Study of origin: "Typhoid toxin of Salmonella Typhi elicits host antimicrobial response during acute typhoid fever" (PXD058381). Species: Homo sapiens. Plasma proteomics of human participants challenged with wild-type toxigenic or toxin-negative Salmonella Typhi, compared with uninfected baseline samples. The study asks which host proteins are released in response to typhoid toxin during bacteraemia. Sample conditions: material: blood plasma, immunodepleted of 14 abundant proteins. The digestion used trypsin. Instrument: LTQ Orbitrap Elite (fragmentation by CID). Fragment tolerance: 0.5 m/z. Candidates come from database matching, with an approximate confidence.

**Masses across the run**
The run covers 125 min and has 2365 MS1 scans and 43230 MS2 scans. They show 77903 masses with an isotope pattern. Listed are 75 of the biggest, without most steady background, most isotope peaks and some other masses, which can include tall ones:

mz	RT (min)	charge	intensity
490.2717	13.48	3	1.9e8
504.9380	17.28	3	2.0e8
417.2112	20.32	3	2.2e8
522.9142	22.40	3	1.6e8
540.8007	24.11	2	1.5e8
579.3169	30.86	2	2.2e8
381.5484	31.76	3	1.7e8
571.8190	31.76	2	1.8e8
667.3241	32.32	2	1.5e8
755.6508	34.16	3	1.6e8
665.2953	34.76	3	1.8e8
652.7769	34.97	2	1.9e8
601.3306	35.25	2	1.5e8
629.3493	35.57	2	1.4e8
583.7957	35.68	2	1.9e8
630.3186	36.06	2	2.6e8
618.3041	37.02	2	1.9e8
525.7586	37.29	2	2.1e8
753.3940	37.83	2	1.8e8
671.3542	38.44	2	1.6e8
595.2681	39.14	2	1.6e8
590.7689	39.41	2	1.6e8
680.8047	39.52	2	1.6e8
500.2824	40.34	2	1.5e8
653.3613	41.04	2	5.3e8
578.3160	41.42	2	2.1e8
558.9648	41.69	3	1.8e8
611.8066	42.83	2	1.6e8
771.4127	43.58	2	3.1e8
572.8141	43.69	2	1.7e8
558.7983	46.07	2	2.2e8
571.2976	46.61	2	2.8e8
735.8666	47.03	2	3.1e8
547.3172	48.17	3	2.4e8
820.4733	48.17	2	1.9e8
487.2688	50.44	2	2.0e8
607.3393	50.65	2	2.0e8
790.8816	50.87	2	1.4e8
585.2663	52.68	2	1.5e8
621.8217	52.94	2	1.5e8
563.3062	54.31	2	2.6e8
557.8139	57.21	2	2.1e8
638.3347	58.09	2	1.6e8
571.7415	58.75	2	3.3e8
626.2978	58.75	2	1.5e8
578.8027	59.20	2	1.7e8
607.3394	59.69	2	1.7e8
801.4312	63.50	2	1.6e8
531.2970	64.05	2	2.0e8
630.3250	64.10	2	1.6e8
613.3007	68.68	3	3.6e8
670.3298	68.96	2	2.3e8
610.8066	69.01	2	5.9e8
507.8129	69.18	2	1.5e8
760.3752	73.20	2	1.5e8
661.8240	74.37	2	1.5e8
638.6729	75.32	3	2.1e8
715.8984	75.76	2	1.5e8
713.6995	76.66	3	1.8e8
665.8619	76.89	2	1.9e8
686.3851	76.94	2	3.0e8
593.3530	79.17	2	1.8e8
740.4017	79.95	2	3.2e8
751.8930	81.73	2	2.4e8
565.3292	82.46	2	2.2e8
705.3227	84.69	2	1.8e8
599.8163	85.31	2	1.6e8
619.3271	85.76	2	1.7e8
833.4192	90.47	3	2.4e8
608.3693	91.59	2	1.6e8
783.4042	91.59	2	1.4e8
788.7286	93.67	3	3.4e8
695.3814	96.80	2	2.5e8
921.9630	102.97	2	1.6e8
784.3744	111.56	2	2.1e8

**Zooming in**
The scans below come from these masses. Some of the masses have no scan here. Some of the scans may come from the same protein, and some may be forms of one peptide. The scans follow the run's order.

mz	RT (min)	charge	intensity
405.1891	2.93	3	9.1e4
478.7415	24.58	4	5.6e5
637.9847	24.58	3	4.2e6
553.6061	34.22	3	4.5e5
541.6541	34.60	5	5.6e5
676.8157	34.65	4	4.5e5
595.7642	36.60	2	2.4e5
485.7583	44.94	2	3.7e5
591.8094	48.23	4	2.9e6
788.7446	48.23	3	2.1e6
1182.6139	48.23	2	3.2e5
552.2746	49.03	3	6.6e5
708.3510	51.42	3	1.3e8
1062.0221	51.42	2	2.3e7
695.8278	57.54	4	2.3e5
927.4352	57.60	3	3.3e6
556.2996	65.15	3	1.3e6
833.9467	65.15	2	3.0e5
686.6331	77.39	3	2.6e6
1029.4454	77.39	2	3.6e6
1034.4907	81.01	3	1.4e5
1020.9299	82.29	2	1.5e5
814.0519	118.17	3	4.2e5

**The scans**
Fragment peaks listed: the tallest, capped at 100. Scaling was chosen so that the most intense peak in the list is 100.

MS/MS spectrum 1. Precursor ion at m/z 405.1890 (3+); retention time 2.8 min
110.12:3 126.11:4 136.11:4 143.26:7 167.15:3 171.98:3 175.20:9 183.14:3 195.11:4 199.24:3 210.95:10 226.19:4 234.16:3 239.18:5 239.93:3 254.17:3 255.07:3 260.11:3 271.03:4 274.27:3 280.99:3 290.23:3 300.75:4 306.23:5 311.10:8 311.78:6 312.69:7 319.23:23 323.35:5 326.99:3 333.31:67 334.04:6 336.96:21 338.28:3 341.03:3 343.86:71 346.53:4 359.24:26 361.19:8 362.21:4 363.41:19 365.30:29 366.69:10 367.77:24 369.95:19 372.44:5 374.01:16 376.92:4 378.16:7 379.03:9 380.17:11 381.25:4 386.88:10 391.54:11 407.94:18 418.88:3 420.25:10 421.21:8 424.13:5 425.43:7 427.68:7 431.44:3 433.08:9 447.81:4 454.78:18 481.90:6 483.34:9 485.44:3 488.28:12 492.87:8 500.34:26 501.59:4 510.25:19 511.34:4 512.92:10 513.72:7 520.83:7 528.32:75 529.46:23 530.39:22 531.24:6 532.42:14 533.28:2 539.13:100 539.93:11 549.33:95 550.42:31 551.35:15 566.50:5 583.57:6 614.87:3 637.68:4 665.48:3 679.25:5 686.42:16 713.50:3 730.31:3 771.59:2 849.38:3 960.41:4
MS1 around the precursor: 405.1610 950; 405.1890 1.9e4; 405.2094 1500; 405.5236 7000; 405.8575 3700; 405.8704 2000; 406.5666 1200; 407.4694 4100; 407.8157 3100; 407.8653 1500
Fragment ions: y1 at 175.20, y2 at 306.23, y3 at 420.25, y3++ at 210.95, y4 at 549.33, y5 at 686.42, y5++ at 343.86, y6 at 849.38, y9++ at 539.13, b2 at 195.11, b4 at 365.30, b5 at 528.32, b6 at 665.48, b6++ at 333.31, b8++ at 454.78, a2 at 167.15, y8++ or b5-H2O at 510.25, imm. Y at 136.11, b5 13C at 529.46, y4 13C at 550.42
Best match: HGGLYHENMR - very high, 99%
Source protein: Complement factor H (CFH, P08603)

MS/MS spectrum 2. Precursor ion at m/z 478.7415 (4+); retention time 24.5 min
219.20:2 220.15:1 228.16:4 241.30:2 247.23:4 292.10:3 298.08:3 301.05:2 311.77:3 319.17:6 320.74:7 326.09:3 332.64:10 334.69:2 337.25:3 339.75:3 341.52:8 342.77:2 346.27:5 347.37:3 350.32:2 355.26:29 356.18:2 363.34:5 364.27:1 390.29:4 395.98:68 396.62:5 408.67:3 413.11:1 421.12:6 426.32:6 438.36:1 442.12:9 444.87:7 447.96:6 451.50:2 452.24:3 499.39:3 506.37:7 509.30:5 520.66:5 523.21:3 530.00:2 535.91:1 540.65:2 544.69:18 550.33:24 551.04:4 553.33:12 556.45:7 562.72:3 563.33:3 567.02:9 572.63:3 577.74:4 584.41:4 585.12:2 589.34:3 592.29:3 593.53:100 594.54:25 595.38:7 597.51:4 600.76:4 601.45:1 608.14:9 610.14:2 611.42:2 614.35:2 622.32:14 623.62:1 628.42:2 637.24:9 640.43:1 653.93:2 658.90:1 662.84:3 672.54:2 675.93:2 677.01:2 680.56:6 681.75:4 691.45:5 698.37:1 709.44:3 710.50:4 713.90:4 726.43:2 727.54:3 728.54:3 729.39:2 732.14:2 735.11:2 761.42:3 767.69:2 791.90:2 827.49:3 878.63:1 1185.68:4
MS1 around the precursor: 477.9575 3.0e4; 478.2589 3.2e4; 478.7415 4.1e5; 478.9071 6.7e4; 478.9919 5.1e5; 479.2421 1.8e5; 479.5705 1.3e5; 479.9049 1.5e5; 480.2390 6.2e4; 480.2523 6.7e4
Fragment ions: y8++ at 509.30, y9++ at 544.69, y10 at 1185.68, y10++ at 593.53, y10+++ at 395.98, y11++ at 637.24, b2 at 228.16, b5 at 553.33, b7 at 727.54, b14++ at 761.42, b6-H2O at 622.32, b7-H2O++ at 355.26
Best match: KVPLDSSPATC(+57.02)HNNIMK - very high, 99%
Source protein: von Willebrand factor (VWF, P04275)

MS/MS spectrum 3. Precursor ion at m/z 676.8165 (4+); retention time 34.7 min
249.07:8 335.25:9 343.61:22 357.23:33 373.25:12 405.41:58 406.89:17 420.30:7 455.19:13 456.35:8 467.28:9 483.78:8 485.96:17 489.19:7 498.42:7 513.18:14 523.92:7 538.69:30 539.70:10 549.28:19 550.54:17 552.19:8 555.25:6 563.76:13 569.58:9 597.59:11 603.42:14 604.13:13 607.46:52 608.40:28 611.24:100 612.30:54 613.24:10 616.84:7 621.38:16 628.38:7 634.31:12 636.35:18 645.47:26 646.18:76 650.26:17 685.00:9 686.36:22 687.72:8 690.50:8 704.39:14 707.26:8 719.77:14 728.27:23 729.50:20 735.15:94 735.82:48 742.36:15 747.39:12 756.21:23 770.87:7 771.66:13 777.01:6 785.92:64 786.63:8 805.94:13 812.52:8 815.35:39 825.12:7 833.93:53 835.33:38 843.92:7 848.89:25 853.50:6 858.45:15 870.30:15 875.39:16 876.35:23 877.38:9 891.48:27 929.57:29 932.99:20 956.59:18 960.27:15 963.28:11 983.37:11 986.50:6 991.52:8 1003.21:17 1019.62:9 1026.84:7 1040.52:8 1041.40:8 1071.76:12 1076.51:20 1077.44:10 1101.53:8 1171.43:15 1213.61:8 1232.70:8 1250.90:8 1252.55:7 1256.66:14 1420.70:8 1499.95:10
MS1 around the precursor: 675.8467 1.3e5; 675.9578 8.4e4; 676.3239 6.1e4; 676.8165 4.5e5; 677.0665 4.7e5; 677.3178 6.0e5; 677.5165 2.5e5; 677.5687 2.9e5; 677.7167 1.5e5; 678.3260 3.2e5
Compared with scan 1, the neutral mass is about 1490.69 Da heavier. The peaks in common include scan 1's y3, y4 and y5.
Fragment ions: y3 at 420.30, y4 at 549.28, y5 at 686.36, y8 at 1019.62, y9 at 1076.51, y10 at 1213.61, y10++ at 607.46, y12++ at 728.27, y14++ at 833.93, y18++ at 1101.53, y18+++ at 735.15, b7 at 875.39, y14-H2O++ at 825.12, b3-H2O at 357.23, b6-H2O at 742.36, b7-NH3 at 858.45, b13-H2O++ at 805.94, b21-H2O++ at 1256.66, b13++ or y20+++ at 815.35, y9 13C at 1077.44
Best match: C(+57.02)TLKPC(+57.02)DYPDIKHGGLYHENMR - very high, 99%
Source protein: Complement factor H (CFH, P08603)

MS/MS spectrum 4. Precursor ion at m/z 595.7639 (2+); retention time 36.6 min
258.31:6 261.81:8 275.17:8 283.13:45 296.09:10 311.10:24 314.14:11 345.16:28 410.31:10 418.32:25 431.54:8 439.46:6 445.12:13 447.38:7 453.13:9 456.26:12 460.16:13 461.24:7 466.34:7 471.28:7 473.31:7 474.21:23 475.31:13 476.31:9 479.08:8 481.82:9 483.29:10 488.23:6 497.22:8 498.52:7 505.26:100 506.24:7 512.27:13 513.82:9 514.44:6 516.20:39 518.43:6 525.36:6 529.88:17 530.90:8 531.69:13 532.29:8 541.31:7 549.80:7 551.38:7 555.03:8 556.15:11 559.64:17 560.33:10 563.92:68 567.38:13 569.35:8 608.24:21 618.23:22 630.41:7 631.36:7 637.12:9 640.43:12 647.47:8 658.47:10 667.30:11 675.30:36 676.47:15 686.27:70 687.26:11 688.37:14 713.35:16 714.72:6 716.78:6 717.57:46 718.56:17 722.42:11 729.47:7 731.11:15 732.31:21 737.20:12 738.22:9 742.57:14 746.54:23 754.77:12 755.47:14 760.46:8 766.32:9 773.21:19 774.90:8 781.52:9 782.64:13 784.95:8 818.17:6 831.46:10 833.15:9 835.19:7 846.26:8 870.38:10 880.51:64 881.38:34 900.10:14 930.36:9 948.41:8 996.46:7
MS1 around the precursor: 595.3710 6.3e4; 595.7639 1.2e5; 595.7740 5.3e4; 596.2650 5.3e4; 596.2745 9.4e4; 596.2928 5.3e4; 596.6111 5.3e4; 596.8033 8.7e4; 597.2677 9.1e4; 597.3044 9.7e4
Fragment ions: y3 at 418.32, y4 at 505.26, y5 at 618.23, y6 at 675.30, y7 at 746.54, b3 at 314.14, b4 at 445.12, b5 at 516.20, b7 at 686.27, b8 at 773.21, b3-H2O at 296.09, b6-NH3 at 556.15, b9-H2O at 870.38, y4 13C at 506.24, y6 13C at 676.47, b7 13C at 687.26
Best match: (+27.99)-NGNMAGISDQR - high, 85%; else other - very low, 15%
Source protein: Heparin cofactor 2 (SERPIND1, P05546)

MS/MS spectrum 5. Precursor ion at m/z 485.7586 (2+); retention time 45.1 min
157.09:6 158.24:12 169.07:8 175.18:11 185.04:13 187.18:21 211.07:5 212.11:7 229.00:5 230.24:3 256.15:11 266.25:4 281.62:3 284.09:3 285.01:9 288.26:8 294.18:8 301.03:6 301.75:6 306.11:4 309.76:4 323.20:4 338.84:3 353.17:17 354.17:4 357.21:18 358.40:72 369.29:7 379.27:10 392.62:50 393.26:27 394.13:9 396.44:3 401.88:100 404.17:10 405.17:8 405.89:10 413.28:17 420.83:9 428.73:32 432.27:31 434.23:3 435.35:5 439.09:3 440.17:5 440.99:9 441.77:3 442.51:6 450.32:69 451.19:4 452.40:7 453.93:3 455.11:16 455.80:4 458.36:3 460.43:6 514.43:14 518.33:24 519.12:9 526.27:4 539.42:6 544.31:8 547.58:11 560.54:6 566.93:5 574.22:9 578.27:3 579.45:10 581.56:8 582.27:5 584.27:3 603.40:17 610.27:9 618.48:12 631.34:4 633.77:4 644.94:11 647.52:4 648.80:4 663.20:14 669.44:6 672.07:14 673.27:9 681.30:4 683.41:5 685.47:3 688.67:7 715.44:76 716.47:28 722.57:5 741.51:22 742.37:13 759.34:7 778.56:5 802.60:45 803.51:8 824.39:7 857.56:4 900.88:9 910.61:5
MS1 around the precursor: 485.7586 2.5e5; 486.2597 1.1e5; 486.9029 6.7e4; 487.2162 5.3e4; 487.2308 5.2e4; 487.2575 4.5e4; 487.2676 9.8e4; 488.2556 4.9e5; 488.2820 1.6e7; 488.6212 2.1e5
Fragment ions: y1 at 175.18, y2 at 288.26, y4 at 432.27, y5 at 618.48, y6 at 715.44, y6++ at 358.40, y7 at 802.60, y7++ at 401.88, y8++ at 450.32, b2 at 169.07, b3 at 256.15, b4 at 353.17, b5 at 539.42, b7 at 683.41, y3-H2O at 357.21, b6-H2O at 578.27, b4 13C at 354.17, y6 13C at 716.47, y7 13C at 803.51
Best match: APSPWGSIR - very high, 99%
Source protein: A disintegrin and metalloproteinase with thrombospondin motifs 13 (ADAMTS13, Q76LX8)

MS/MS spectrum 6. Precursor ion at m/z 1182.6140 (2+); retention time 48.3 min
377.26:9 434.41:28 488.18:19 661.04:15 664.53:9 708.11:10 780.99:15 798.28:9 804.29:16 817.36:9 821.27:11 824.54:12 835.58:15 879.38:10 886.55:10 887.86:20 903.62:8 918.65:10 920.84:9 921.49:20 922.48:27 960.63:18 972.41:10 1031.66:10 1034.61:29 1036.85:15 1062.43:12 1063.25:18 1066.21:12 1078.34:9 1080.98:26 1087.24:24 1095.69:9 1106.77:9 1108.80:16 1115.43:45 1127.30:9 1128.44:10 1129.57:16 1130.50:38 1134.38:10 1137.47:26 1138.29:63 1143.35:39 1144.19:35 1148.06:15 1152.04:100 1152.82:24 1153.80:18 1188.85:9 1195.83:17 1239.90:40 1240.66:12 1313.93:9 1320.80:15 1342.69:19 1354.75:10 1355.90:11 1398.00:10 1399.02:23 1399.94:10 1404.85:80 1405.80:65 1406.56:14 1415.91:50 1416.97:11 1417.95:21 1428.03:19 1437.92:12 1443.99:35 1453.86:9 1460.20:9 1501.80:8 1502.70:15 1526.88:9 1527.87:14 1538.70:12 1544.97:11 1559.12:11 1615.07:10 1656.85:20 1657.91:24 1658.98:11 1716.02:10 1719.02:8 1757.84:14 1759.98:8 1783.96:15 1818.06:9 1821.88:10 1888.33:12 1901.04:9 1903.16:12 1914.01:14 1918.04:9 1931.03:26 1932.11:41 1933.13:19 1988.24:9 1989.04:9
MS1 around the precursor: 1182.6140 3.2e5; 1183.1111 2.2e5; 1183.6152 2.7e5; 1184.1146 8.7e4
Fragment ions: y3 at 377.26, y4 at 434.41, y6 at 664.53, y7 at 824.54, y8 at 921.49, y9 at 1034.61, y12 at 1404.85, y13++ at 780.99, y16 at 1903.16, y18++ at 1062.43, b8 at 960.63, b12 at 1443.99, b16 at 1931.03, b17 at 1988.24, b15-H2O at 1783.96, b16-NH3 at 1914.01, y12 13C at 1405.80, b17 13C at 1989.04
Best match: LKYGQTIRPIC(+57.02)LPC(+57.02)TEGTTR - very high, 99%
Source protein: Complement factor B (CFB, P00751)

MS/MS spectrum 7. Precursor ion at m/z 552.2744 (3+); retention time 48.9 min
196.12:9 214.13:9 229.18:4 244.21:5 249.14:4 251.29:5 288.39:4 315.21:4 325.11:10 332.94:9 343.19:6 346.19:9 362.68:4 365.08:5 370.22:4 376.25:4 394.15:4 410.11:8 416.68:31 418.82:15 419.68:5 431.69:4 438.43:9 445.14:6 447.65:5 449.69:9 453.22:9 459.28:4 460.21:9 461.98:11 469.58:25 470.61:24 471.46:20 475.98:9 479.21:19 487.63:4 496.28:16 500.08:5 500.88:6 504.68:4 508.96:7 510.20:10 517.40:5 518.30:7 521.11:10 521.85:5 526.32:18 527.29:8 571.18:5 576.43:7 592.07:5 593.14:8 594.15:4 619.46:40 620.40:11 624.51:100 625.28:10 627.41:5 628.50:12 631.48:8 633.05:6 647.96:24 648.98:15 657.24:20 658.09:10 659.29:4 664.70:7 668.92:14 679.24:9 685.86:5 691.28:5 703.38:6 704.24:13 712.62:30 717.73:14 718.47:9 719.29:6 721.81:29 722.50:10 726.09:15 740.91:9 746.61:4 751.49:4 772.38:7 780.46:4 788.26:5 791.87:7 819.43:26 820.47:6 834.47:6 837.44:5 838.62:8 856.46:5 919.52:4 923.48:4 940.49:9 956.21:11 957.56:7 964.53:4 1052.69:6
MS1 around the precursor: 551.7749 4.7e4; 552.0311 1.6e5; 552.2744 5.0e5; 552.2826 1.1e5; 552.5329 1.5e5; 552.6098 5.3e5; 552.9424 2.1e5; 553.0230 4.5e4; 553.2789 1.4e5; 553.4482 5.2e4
Fragment ions: y3 at 346.19, y4 at 459.28, y5 at 619.46, y6 at 718.47, y7 at 819.43, y8++ at 479.21, y10++ at 628.50, y11++ at 657.24, y11+++ at 438.43, y12++ at 721.81, b2 at 214.13, b3 at 343.19, b7++ at 418.82, b12++ at 712.62, b13++ at 740.91, b2-H2O at 196.12, b3-H2O at 325.11, b8-H2O++ at 460.21, a3 at 315.21, y5 13C at 620.40, y6 13C at 719.29, y7 13C at 820.47
Best match: (+27.99)-GKEGWIHTVC(+57.02)INGR - high, 85%; else other - very low, 15%
Source protein: Complement factor H (CFH, P08603)

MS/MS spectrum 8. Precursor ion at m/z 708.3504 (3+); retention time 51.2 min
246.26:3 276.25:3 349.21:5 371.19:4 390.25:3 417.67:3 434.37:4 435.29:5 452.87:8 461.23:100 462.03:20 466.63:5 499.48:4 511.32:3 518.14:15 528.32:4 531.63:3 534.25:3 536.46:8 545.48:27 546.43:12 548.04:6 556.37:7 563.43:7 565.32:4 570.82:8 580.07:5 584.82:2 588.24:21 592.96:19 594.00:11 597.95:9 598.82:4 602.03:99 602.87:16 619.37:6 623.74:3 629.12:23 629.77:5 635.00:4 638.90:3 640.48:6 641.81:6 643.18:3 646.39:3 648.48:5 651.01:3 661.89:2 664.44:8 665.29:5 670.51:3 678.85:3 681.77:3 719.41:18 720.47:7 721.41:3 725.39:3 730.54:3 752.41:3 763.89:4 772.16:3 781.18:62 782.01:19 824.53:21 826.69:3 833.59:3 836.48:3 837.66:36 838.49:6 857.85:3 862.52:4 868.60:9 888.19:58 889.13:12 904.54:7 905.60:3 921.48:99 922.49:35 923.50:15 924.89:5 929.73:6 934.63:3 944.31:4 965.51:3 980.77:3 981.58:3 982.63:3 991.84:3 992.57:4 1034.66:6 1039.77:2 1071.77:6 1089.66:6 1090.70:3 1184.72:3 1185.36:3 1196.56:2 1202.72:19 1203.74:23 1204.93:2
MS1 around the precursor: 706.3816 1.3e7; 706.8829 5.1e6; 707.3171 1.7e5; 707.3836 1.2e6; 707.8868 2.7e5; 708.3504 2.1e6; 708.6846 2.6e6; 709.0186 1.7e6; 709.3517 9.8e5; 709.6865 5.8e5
Compared with scan 6, the neutral mass is about 241.18 Da lighter. The peaks in common include scan 6's y4, y6, y7, y8 and y9. Shifted by that mass: that scan's b8 to 719.41 (b6 here), b12 to 1202.72 (b10 here).
Fragment ions: y2 at 276.25, y4 at 434.37, y6 at 664.44, y7 at 824.53, y8 at 921.48, y8++ at 461.23, y9 at 1034.66, y9++ at 518.14, y10++ at 597.95, y14++ at 837.66, y15++ at 888.19, b3 at 349.21, b6 at 719.41, b9 at 1089.66, b10 at 1202.72, b10++ at 602.03, b9-H2O++ at 536.46, b10-H2O++ at 592.96, b9++ or b5-H2O at 545.48, y13++ or b13++ at 781.18, b6 13C at 720.47, y8 13C at 922.49, b9 13C at 1090.70
Best match: YGQTIRPIC(+57.02)LPC(+57.02)TEGTTR - very high, 99%
Source protein: Complement factor B (CFB, P00751)

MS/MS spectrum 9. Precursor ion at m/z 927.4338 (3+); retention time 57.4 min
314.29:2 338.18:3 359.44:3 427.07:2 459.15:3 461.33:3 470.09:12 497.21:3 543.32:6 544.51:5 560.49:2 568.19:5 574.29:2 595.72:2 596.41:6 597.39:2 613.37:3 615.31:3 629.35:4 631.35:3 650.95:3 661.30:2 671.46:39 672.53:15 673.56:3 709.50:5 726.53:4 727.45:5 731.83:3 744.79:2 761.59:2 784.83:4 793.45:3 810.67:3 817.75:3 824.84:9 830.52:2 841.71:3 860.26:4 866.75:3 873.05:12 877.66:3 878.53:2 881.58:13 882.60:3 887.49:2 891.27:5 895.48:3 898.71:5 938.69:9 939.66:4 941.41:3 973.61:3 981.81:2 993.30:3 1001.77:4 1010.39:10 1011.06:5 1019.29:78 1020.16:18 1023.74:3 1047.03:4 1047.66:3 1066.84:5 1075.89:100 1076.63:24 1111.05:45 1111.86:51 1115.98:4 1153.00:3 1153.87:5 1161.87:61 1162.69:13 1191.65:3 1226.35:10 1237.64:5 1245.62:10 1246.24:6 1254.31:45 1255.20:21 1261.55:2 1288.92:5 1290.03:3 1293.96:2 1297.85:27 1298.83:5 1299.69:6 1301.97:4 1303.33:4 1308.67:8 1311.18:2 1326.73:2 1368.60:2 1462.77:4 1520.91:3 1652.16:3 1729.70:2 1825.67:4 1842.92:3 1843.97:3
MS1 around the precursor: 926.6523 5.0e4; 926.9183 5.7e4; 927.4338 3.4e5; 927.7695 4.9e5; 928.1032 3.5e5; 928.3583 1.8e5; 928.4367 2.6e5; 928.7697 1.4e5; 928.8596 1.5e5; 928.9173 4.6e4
Fragment ions: y4 at 461.33, y5 at 574.29, y6 at 671.46, y8 at 841.71, y9 at 938.69, y9++ at 470.09, y12 at 1299.69, y13 at 1462.77, y16++ at 824.84, y17++ at 881.58, y20++ at 1075.89, y21++ at 1111.05, y22++ at 1161.87, y24++ at 1254.31, y25++ at 1297.85, b4 at 459.15, b6 at 631.35, b12 at 1261.55, b17 at 1842.92, b6-H2O at 613.37, b7-NH3 at 727.45, b8-NH3 at 887.49, y19-H2O++ or y19-NH3++ at 1010.39, y19++ or b9 at 1019.29, y6 13C at 672.53, y9 13C at 939.66, b17 13C at 1843.97
Best match: WSGQTAIC(+57.02)DNGAGYC(+57.02)SNPGIPIGTRK - very high, 99%
Source protein: Complement factor B (CFB, P00751)

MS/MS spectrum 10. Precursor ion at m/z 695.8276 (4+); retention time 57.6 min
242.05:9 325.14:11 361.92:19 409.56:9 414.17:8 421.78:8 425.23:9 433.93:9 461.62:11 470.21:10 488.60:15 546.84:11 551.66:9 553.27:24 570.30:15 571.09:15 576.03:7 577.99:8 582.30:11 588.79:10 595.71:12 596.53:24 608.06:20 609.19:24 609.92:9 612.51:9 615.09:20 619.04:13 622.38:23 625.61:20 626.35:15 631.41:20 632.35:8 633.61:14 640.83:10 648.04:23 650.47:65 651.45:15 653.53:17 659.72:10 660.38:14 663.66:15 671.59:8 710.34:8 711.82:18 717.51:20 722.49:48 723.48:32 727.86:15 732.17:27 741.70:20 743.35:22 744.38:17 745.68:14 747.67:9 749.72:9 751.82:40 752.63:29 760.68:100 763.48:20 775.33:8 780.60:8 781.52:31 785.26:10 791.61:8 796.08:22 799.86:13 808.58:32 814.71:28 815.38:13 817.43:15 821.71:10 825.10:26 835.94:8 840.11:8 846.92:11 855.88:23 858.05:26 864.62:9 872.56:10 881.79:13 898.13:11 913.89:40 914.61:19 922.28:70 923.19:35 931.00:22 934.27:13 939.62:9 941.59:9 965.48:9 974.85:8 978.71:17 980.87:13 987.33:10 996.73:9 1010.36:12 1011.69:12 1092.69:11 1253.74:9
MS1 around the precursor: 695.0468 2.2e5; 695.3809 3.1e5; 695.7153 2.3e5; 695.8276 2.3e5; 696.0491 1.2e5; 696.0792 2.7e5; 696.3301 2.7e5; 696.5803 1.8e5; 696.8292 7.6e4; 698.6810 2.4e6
Fragment ions: y6 at 671.59, y12++ at 650.47, y14++ at 760.68, y15++ at 796.08, y17++ at 881.79, b13++ at 659.72, b17++ at 922.28, b6 or b12++ at 631.41
Best match: WSGQTAIC(+57.02)DNGAGYC(+57.02)SNPGIPIGTRK - very high, 99%
Source protein: Complement factor B (CFB, P00751)

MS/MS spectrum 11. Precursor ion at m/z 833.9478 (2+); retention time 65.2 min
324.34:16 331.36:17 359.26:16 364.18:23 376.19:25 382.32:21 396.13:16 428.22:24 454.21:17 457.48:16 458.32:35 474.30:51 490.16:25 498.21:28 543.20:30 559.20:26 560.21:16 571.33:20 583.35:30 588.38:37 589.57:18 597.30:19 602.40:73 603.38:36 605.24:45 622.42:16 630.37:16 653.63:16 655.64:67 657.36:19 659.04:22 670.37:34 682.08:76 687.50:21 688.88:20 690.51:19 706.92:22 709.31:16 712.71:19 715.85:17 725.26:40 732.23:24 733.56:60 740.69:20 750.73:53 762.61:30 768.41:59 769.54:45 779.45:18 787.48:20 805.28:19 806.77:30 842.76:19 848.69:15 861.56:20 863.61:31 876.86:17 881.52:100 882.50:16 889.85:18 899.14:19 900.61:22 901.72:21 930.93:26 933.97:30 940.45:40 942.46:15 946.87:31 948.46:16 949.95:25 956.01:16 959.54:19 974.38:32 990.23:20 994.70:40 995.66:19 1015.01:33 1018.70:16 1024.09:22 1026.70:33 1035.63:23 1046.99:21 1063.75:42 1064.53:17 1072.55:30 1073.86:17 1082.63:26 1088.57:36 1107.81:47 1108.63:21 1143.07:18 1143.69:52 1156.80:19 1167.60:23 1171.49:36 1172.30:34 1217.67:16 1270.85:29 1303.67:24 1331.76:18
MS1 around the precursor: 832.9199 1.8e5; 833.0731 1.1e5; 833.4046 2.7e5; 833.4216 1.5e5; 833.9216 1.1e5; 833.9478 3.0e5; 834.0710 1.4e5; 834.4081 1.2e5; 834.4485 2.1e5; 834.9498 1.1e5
Fragment ions: y6 at 768.41, y7 at 881.52, y8 at 994.70, y9 at 1107.81, y13++ at 762.61, b3 at 359.26, b11 at 1270.85, b4-H2O at 428.22, b5-NH3 at 543.20, a3 at 331.36, y9 13C at 1108.63
Best match: C(+39.99)KSSNLIILEEHLK - high, 90%
Source protein: Complement factor H (CFH, P08603)

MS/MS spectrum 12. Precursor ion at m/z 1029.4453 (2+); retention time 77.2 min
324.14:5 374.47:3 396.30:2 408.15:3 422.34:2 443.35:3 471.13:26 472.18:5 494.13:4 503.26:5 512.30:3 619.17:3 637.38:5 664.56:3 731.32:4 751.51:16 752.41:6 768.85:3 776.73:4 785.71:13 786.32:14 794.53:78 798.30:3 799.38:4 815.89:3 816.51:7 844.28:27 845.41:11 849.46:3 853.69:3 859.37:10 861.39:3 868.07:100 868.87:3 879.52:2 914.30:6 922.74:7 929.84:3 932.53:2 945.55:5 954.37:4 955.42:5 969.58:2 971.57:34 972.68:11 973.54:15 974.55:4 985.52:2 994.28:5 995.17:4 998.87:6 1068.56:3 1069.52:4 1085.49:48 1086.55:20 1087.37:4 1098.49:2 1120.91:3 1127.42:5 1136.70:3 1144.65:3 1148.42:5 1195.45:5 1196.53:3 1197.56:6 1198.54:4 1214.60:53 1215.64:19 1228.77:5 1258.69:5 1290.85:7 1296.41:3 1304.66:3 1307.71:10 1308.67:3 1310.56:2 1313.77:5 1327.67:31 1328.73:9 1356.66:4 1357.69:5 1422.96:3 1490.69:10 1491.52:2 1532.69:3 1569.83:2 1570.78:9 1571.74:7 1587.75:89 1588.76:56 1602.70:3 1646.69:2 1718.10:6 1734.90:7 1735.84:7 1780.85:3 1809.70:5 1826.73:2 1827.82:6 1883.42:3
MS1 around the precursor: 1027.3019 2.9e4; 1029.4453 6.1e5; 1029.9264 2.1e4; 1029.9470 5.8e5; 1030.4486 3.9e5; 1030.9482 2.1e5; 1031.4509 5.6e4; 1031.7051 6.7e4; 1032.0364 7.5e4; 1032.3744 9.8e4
Fragment ions: y5 at 637.38, y6 at 751.51, y8 at 971.57, y9 at 1085.49, y10 at 1214.60, y11 at 1327.67, y12 at 1490.69, y13 at 1587.75, y13++ at 794.53, y14 at 1734.90, y14++ at 868.07, b2 at 324.14, b3 at 471.13, b5 at 731.32, b6 at 844.28, b7 at 973.54, b9 at 1144.65, b10 at 1307.71, b14 at 1826.73, y9-NH3 at 1068.56, y10-NH3 at 1197.56, y11-NH3 at 1310.56, y13-H2O at 1569.83, y13-NH3 at 1570.78, y13-H2O++ at 785.71, b7-H2O at 955.42, b8-H2O at 1069.52, b9-NH3 at 1127.42, b12-NH3 at 1532.69, b13-NH3 at 1646.69, b14-NH3 at 1809.70, a3 at 443.35, a6 at 816.51, a7 at 945.55, y14-H2O++ or y14-NH3++ at 859.37, b3 13C at 472.18, y6 13C at 752.41, b6 13C at 845.41, y8 13C at 972.68, b7 13C at 974.55, y9 13C at 1086.55, y10-NH3 13C at 1198.54, y10 13C at 1215.64, b10 13C at 1308.67, y11 13C at 1328.73, y12 13C at 1491.52, y13-NH3 13C at 1571.74, y13 13C at 1588.76, y14 13C at 1735.84
Best match: C(+57.02)YFPYLENGYNQNYGR - very high, 99%
Source protein: Complement factor H (CFH, P08603) (or a close relative)

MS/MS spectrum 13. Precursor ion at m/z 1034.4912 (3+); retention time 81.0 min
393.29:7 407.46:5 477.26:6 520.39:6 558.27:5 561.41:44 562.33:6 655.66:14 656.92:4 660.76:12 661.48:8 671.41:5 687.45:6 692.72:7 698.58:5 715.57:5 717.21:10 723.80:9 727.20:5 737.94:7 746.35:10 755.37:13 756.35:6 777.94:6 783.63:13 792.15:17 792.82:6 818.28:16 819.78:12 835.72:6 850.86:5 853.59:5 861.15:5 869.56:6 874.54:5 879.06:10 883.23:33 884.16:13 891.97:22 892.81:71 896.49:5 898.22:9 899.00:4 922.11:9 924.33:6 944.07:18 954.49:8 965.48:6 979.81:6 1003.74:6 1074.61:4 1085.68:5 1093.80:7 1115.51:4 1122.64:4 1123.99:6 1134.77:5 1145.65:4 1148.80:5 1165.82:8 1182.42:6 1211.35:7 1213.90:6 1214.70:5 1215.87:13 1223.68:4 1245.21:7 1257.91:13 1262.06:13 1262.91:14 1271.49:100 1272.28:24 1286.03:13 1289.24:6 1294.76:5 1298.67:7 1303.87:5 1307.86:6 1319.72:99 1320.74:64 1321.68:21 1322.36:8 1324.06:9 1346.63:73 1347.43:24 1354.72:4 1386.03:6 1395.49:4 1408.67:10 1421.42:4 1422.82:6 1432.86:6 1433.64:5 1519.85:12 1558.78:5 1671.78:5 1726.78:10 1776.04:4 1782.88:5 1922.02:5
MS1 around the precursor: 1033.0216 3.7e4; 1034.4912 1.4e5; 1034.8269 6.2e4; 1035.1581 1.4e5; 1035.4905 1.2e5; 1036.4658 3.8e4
Fragment ions: y5 at 561.41, y12++ at 660.76, y13 at 1432.86, y13++ at 717.21, y14 at 1519.85, y17++ at 954.49, y24++ at 1346.63, b8 at 965.48, b11++ at 655.66, b13++ at 792.15, b15 at 1782.88, b15++ at 891.97, b22++ at 1271.49, b15-H2O++ at 883.23, b22-H2O++ at 1262.06, y12 or b23++ at 1319.72, y5 13C at 562.33
Best match: WSHPPSC(+57.02)IKTDC(+57.02)LSLPSFENAIPMGEK - high, 90%
Source protein: Complement factor H (CFH, P08603)

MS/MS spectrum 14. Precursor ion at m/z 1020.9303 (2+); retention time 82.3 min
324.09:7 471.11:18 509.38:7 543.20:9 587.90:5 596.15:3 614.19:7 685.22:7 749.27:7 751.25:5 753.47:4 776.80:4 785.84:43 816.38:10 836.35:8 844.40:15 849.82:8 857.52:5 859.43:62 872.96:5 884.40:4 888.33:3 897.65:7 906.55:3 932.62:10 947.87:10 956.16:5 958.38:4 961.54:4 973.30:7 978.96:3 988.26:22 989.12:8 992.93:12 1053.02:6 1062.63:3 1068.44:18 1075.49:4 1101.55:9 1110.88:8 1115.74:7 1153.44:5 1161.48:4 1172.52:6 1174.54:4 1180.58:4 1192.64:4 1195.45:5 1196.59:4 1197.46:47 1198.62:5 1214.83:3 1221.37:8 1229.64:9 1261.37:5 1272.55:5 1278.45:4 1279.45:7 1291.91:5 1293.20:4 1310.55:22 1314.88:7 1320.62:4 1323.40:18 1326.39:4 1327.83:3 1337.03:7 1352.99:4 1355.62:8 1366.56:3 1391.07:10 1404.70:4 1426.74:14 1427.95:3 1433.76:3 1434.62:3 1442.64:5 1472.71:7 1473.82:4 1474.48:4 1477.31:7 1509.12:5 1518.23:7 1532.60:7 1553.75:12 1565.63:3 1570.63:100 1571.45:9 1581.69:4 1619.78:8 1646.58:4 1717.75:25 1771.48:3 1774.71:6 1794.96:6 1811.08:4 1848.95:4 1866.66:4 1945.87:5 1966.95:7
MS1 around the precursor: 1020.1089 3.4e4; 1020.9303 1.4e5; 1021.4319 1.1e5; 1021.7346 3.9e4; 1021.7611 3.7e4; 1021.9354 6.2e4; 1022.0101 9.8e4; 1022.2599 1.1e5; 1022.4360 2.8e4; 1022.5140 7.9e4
Fragment ions: no ion series assigned
Best match: not identified

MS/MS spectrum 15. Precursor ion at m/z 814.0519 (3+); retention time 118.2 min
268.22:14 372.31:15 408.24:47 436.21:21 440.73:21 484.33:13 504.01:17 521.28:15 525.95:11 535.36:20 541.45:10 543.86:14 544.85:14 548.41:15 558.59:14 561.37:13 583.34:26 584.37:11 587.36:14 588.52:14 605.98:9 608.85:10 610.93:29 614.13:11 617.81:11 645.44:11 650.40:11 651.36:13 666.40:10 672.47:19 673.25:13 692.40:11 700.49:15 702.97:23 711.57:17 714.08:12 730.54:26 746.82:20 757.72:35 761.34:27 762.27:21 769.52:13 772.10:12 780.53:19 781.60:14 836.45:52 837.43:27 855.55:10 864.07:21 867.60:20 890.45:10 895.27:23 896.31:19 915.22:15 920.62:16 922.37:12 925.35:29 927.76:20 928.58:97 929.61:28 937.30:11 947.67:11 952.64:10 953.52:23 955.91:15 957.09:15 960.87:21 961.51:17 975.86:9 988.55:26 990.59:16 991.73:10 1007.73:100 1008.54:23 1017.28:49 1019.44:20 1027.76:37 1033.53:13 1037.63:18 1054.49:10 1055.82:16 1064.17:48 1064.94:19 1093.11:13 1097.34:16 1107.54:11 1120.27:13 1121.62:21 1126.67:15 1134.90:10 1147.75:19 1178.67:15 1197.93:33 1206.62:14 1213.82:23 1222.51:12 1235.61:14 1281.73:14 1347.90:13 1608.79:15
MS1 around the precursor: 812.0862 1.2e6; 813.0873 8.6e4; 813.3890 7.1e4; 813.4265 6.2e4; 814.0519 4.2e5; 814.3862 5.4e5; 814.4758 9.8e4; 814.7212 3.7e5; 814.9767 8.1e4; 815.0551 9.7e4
Fragment ions: y3 at 408.24, y4 at 521.28, y5 at 650.40, y7 at 836.45, y10 at 1206.62, y15++ at 927.76, y16++ at 1007.73, y17++ at 1064.17, b5 at 587.36, b9 at 1121.62, b10++ at 617.81, b17++ at 1017.28, b19++ at 1147.75, y6-H2O at 761.34, y7 13C at 837.43
Best match: (+27.99)-VSVLC(+57.02)QENYLIQEGEEITC(+57.02)K - moderate, 75%; else VS(+27.99)VLC(+57.02)QENYLIQEGEEITC(+57.02)K - very low, 5%; else other - very low, 20%
The doubt is over which residue is modified.
Source protein: Complement factor H (CFH, P08603), if the peptide is right

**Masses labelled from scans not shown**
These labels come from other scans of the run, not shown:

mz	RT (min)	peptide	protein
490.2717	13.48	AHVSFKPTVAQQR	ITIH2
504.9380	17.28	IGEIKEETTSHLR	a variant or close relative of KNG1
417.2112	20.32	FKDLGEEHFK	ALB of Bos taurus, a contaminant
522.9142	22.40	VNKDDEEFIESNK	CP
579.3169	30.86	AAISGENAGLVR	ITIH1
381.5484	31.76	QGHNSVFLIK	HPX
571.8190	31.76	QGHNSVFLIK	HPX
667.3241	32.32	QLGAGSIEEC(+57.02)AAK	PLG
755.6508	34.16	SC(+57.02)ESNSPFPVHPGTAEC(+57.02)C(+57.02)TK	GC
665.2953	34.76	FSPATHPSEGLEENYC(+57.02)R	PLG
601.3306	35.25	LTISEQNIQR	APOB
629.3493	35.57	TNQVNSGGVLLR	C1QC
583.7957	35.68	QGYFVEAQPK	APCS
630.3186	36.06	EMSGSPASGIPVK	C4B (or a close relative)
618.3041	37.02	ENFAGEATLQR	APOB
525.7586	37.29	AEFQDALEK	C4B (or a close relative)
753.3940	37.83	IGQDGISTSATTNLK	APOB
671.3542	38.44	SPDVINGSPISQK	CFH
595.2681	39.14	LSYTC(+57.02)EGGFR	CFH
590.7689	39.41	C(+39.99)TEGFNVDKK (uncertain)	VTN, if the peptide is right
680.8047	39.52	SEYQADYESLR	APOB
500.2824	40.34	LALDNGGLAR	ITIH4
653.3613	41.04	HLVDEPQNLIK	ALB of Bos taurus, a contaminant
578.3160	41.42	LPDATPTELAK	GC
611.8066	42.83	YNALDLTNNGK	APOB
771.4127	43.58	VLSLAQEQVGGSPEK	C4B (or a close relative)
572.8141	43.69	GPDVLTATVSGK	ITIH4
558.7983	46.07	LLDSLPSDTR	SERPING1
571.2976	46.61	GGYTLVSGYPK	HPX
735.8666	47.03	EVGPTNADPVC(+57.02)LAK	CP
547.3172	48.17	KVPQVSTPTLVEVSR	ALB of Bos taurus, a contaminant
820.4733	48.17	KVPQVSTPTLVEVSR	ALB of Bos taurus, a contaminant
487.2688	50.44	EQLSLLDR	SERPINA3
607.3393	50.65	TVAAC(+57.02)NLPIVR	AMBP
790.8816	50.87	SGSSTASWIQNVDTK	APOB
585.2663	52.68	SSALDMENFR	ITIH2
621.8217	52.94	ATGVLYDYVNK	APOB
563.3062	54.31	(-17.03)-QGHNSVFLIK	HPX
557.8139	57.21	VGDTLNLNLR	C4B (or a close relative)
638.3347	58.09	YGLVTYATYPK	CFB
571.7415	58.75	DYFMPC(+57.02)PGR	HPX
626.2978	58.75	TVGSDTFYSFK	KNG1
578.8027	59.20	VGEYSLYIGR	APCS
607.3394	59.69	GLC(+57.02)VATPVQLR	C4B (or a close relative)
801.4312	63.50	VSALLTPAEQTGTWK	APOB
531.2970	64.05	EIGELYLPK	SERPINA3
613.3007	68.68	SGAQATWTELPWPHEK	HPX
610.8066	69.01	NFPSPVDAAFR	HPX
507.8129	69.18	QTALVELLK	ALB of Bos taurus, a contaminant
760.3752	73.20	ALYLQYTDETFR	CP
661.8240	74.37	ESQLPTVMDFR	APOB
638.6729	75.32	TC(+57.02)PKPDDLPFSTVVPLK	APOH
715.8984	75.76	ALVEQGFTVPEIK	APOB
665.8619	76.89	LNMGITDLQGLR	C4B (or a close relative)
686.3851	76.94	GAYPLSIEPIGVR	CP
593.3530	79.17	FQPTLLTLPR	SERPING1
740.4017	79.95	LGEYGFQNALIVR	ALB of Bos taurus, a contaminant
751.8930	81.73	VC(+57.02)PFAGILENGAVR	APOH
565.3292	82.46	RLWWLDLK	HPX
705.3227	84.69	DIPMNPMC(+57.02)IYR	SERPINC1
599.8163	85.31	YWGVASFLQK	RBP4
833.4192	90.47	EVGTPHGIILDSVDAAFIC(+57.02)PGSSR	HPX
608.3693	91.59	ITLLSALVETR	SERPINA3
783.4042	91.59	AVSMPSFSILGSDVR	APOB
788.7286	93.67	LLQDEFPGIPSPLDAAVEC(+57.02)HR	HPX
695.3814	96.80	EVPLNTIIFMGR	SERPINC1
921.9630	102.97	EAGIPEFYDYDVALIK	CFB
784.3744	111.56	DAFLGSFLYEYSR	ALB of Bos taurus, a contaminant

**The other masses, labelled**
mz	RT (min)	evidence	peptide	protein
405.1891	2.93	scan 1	HGGLYHENMR	CFH
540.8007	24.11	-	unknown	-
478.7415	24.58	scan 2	KVPLDSSPATC(+57.02)HNNIMK	VWF
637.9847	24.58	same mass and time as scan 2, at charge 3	KVPLDSSPATC(+57.02)HNNIMK	VWF
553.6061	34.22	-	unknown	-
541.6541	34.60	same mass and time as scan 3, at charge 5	C(+57.02)TLKPC(+57.02)DYPDIKHGGLYHENMR	CFH
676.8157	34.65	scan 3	C(+57.02)TLKPC(+57.02)DYPDIKHGGLYHENMR	CFH
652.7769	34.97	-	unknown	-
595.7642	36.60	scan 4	(+27.99)-NGNMAGISDQR	SERPIND1
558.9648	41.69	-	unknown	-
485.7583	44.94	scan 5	APSPWGSIR	ADAMTS13
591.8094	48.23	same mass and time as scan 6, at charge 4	LKYGQTIRPIC(+57.02)LPC(+57.02)TEGTTR	CFB
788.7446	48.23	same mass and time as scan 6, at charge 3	LKYGQTIRPIC(+57.02)LPC(+57.02)TEGTTR	CFB
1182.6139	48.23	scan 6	LKYGQTIRPIC(+57.02)LPC(+57.02)TEGTTR	CFB
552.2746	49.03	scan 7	(+27.99)-GKEGWIHTVC(+57.02)INGR	CFH
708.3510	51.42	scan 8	YGQTIRPIC(+57.02)LPC(+57.02)TEGTTR	CFB
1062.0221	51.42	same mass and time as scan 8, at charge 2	YGQTIRPIC(+57.02)LPC(+57.02)TEGTTR	CFB
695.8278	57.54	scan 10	WSGQTAIC(+57.02)DNGAGYC(+57.02)SNPGIPIGTRK	CFB
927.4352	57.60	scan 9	WSGQTAIC(+57.02)DNGAGYC(+57.02)SNPGIPIGTRK	CFB
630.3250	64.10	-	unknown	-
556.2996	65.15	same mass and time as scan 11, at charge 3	C(+39.99)KSSNLIILEEHLK	CFH
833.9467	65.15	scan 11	C(+39.99)KSSNLIILEEHLK	CFH
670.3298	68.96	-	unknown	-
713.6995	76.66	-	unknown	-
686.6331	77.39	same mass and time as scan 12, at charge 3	C(+57.02)YFPYLENGYNQNYGR	CFH (or a close relative)
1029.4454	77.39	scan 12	C(+57.02)YFPYLENGYNQNYGR	CFH (or a close relative)
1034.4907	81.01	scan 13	WSHPPSC(+57.02)IKTDC(+57.02)LSLPSFENAIPMGEK	CFH
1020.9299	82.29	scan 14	unknown	-
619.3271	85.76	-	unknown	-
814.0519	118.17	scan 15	(+27.99)-VSVLC(+57.02)QENYLIQEGEEITC(+57.02)K (uncertain)	CFH, if the peptide is right

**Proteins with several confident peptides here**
- Scans 1, 3, 7, 11, 12 and 13: 6 peptides of Complement factor H (CFH, P08603). These scans cover residues 320-341, 389-404, 753-766, 783-796 and 978-1004 of its 1231 residues. 1 of the peptides could also come from a close relative. Scan 15 may belong here too.
- Scans 6, 8, 9 and 10: 3 peptides of Complement factor B (CFB, P00751). These scans cover residues 151-176 and 586-605 of its 764 residues.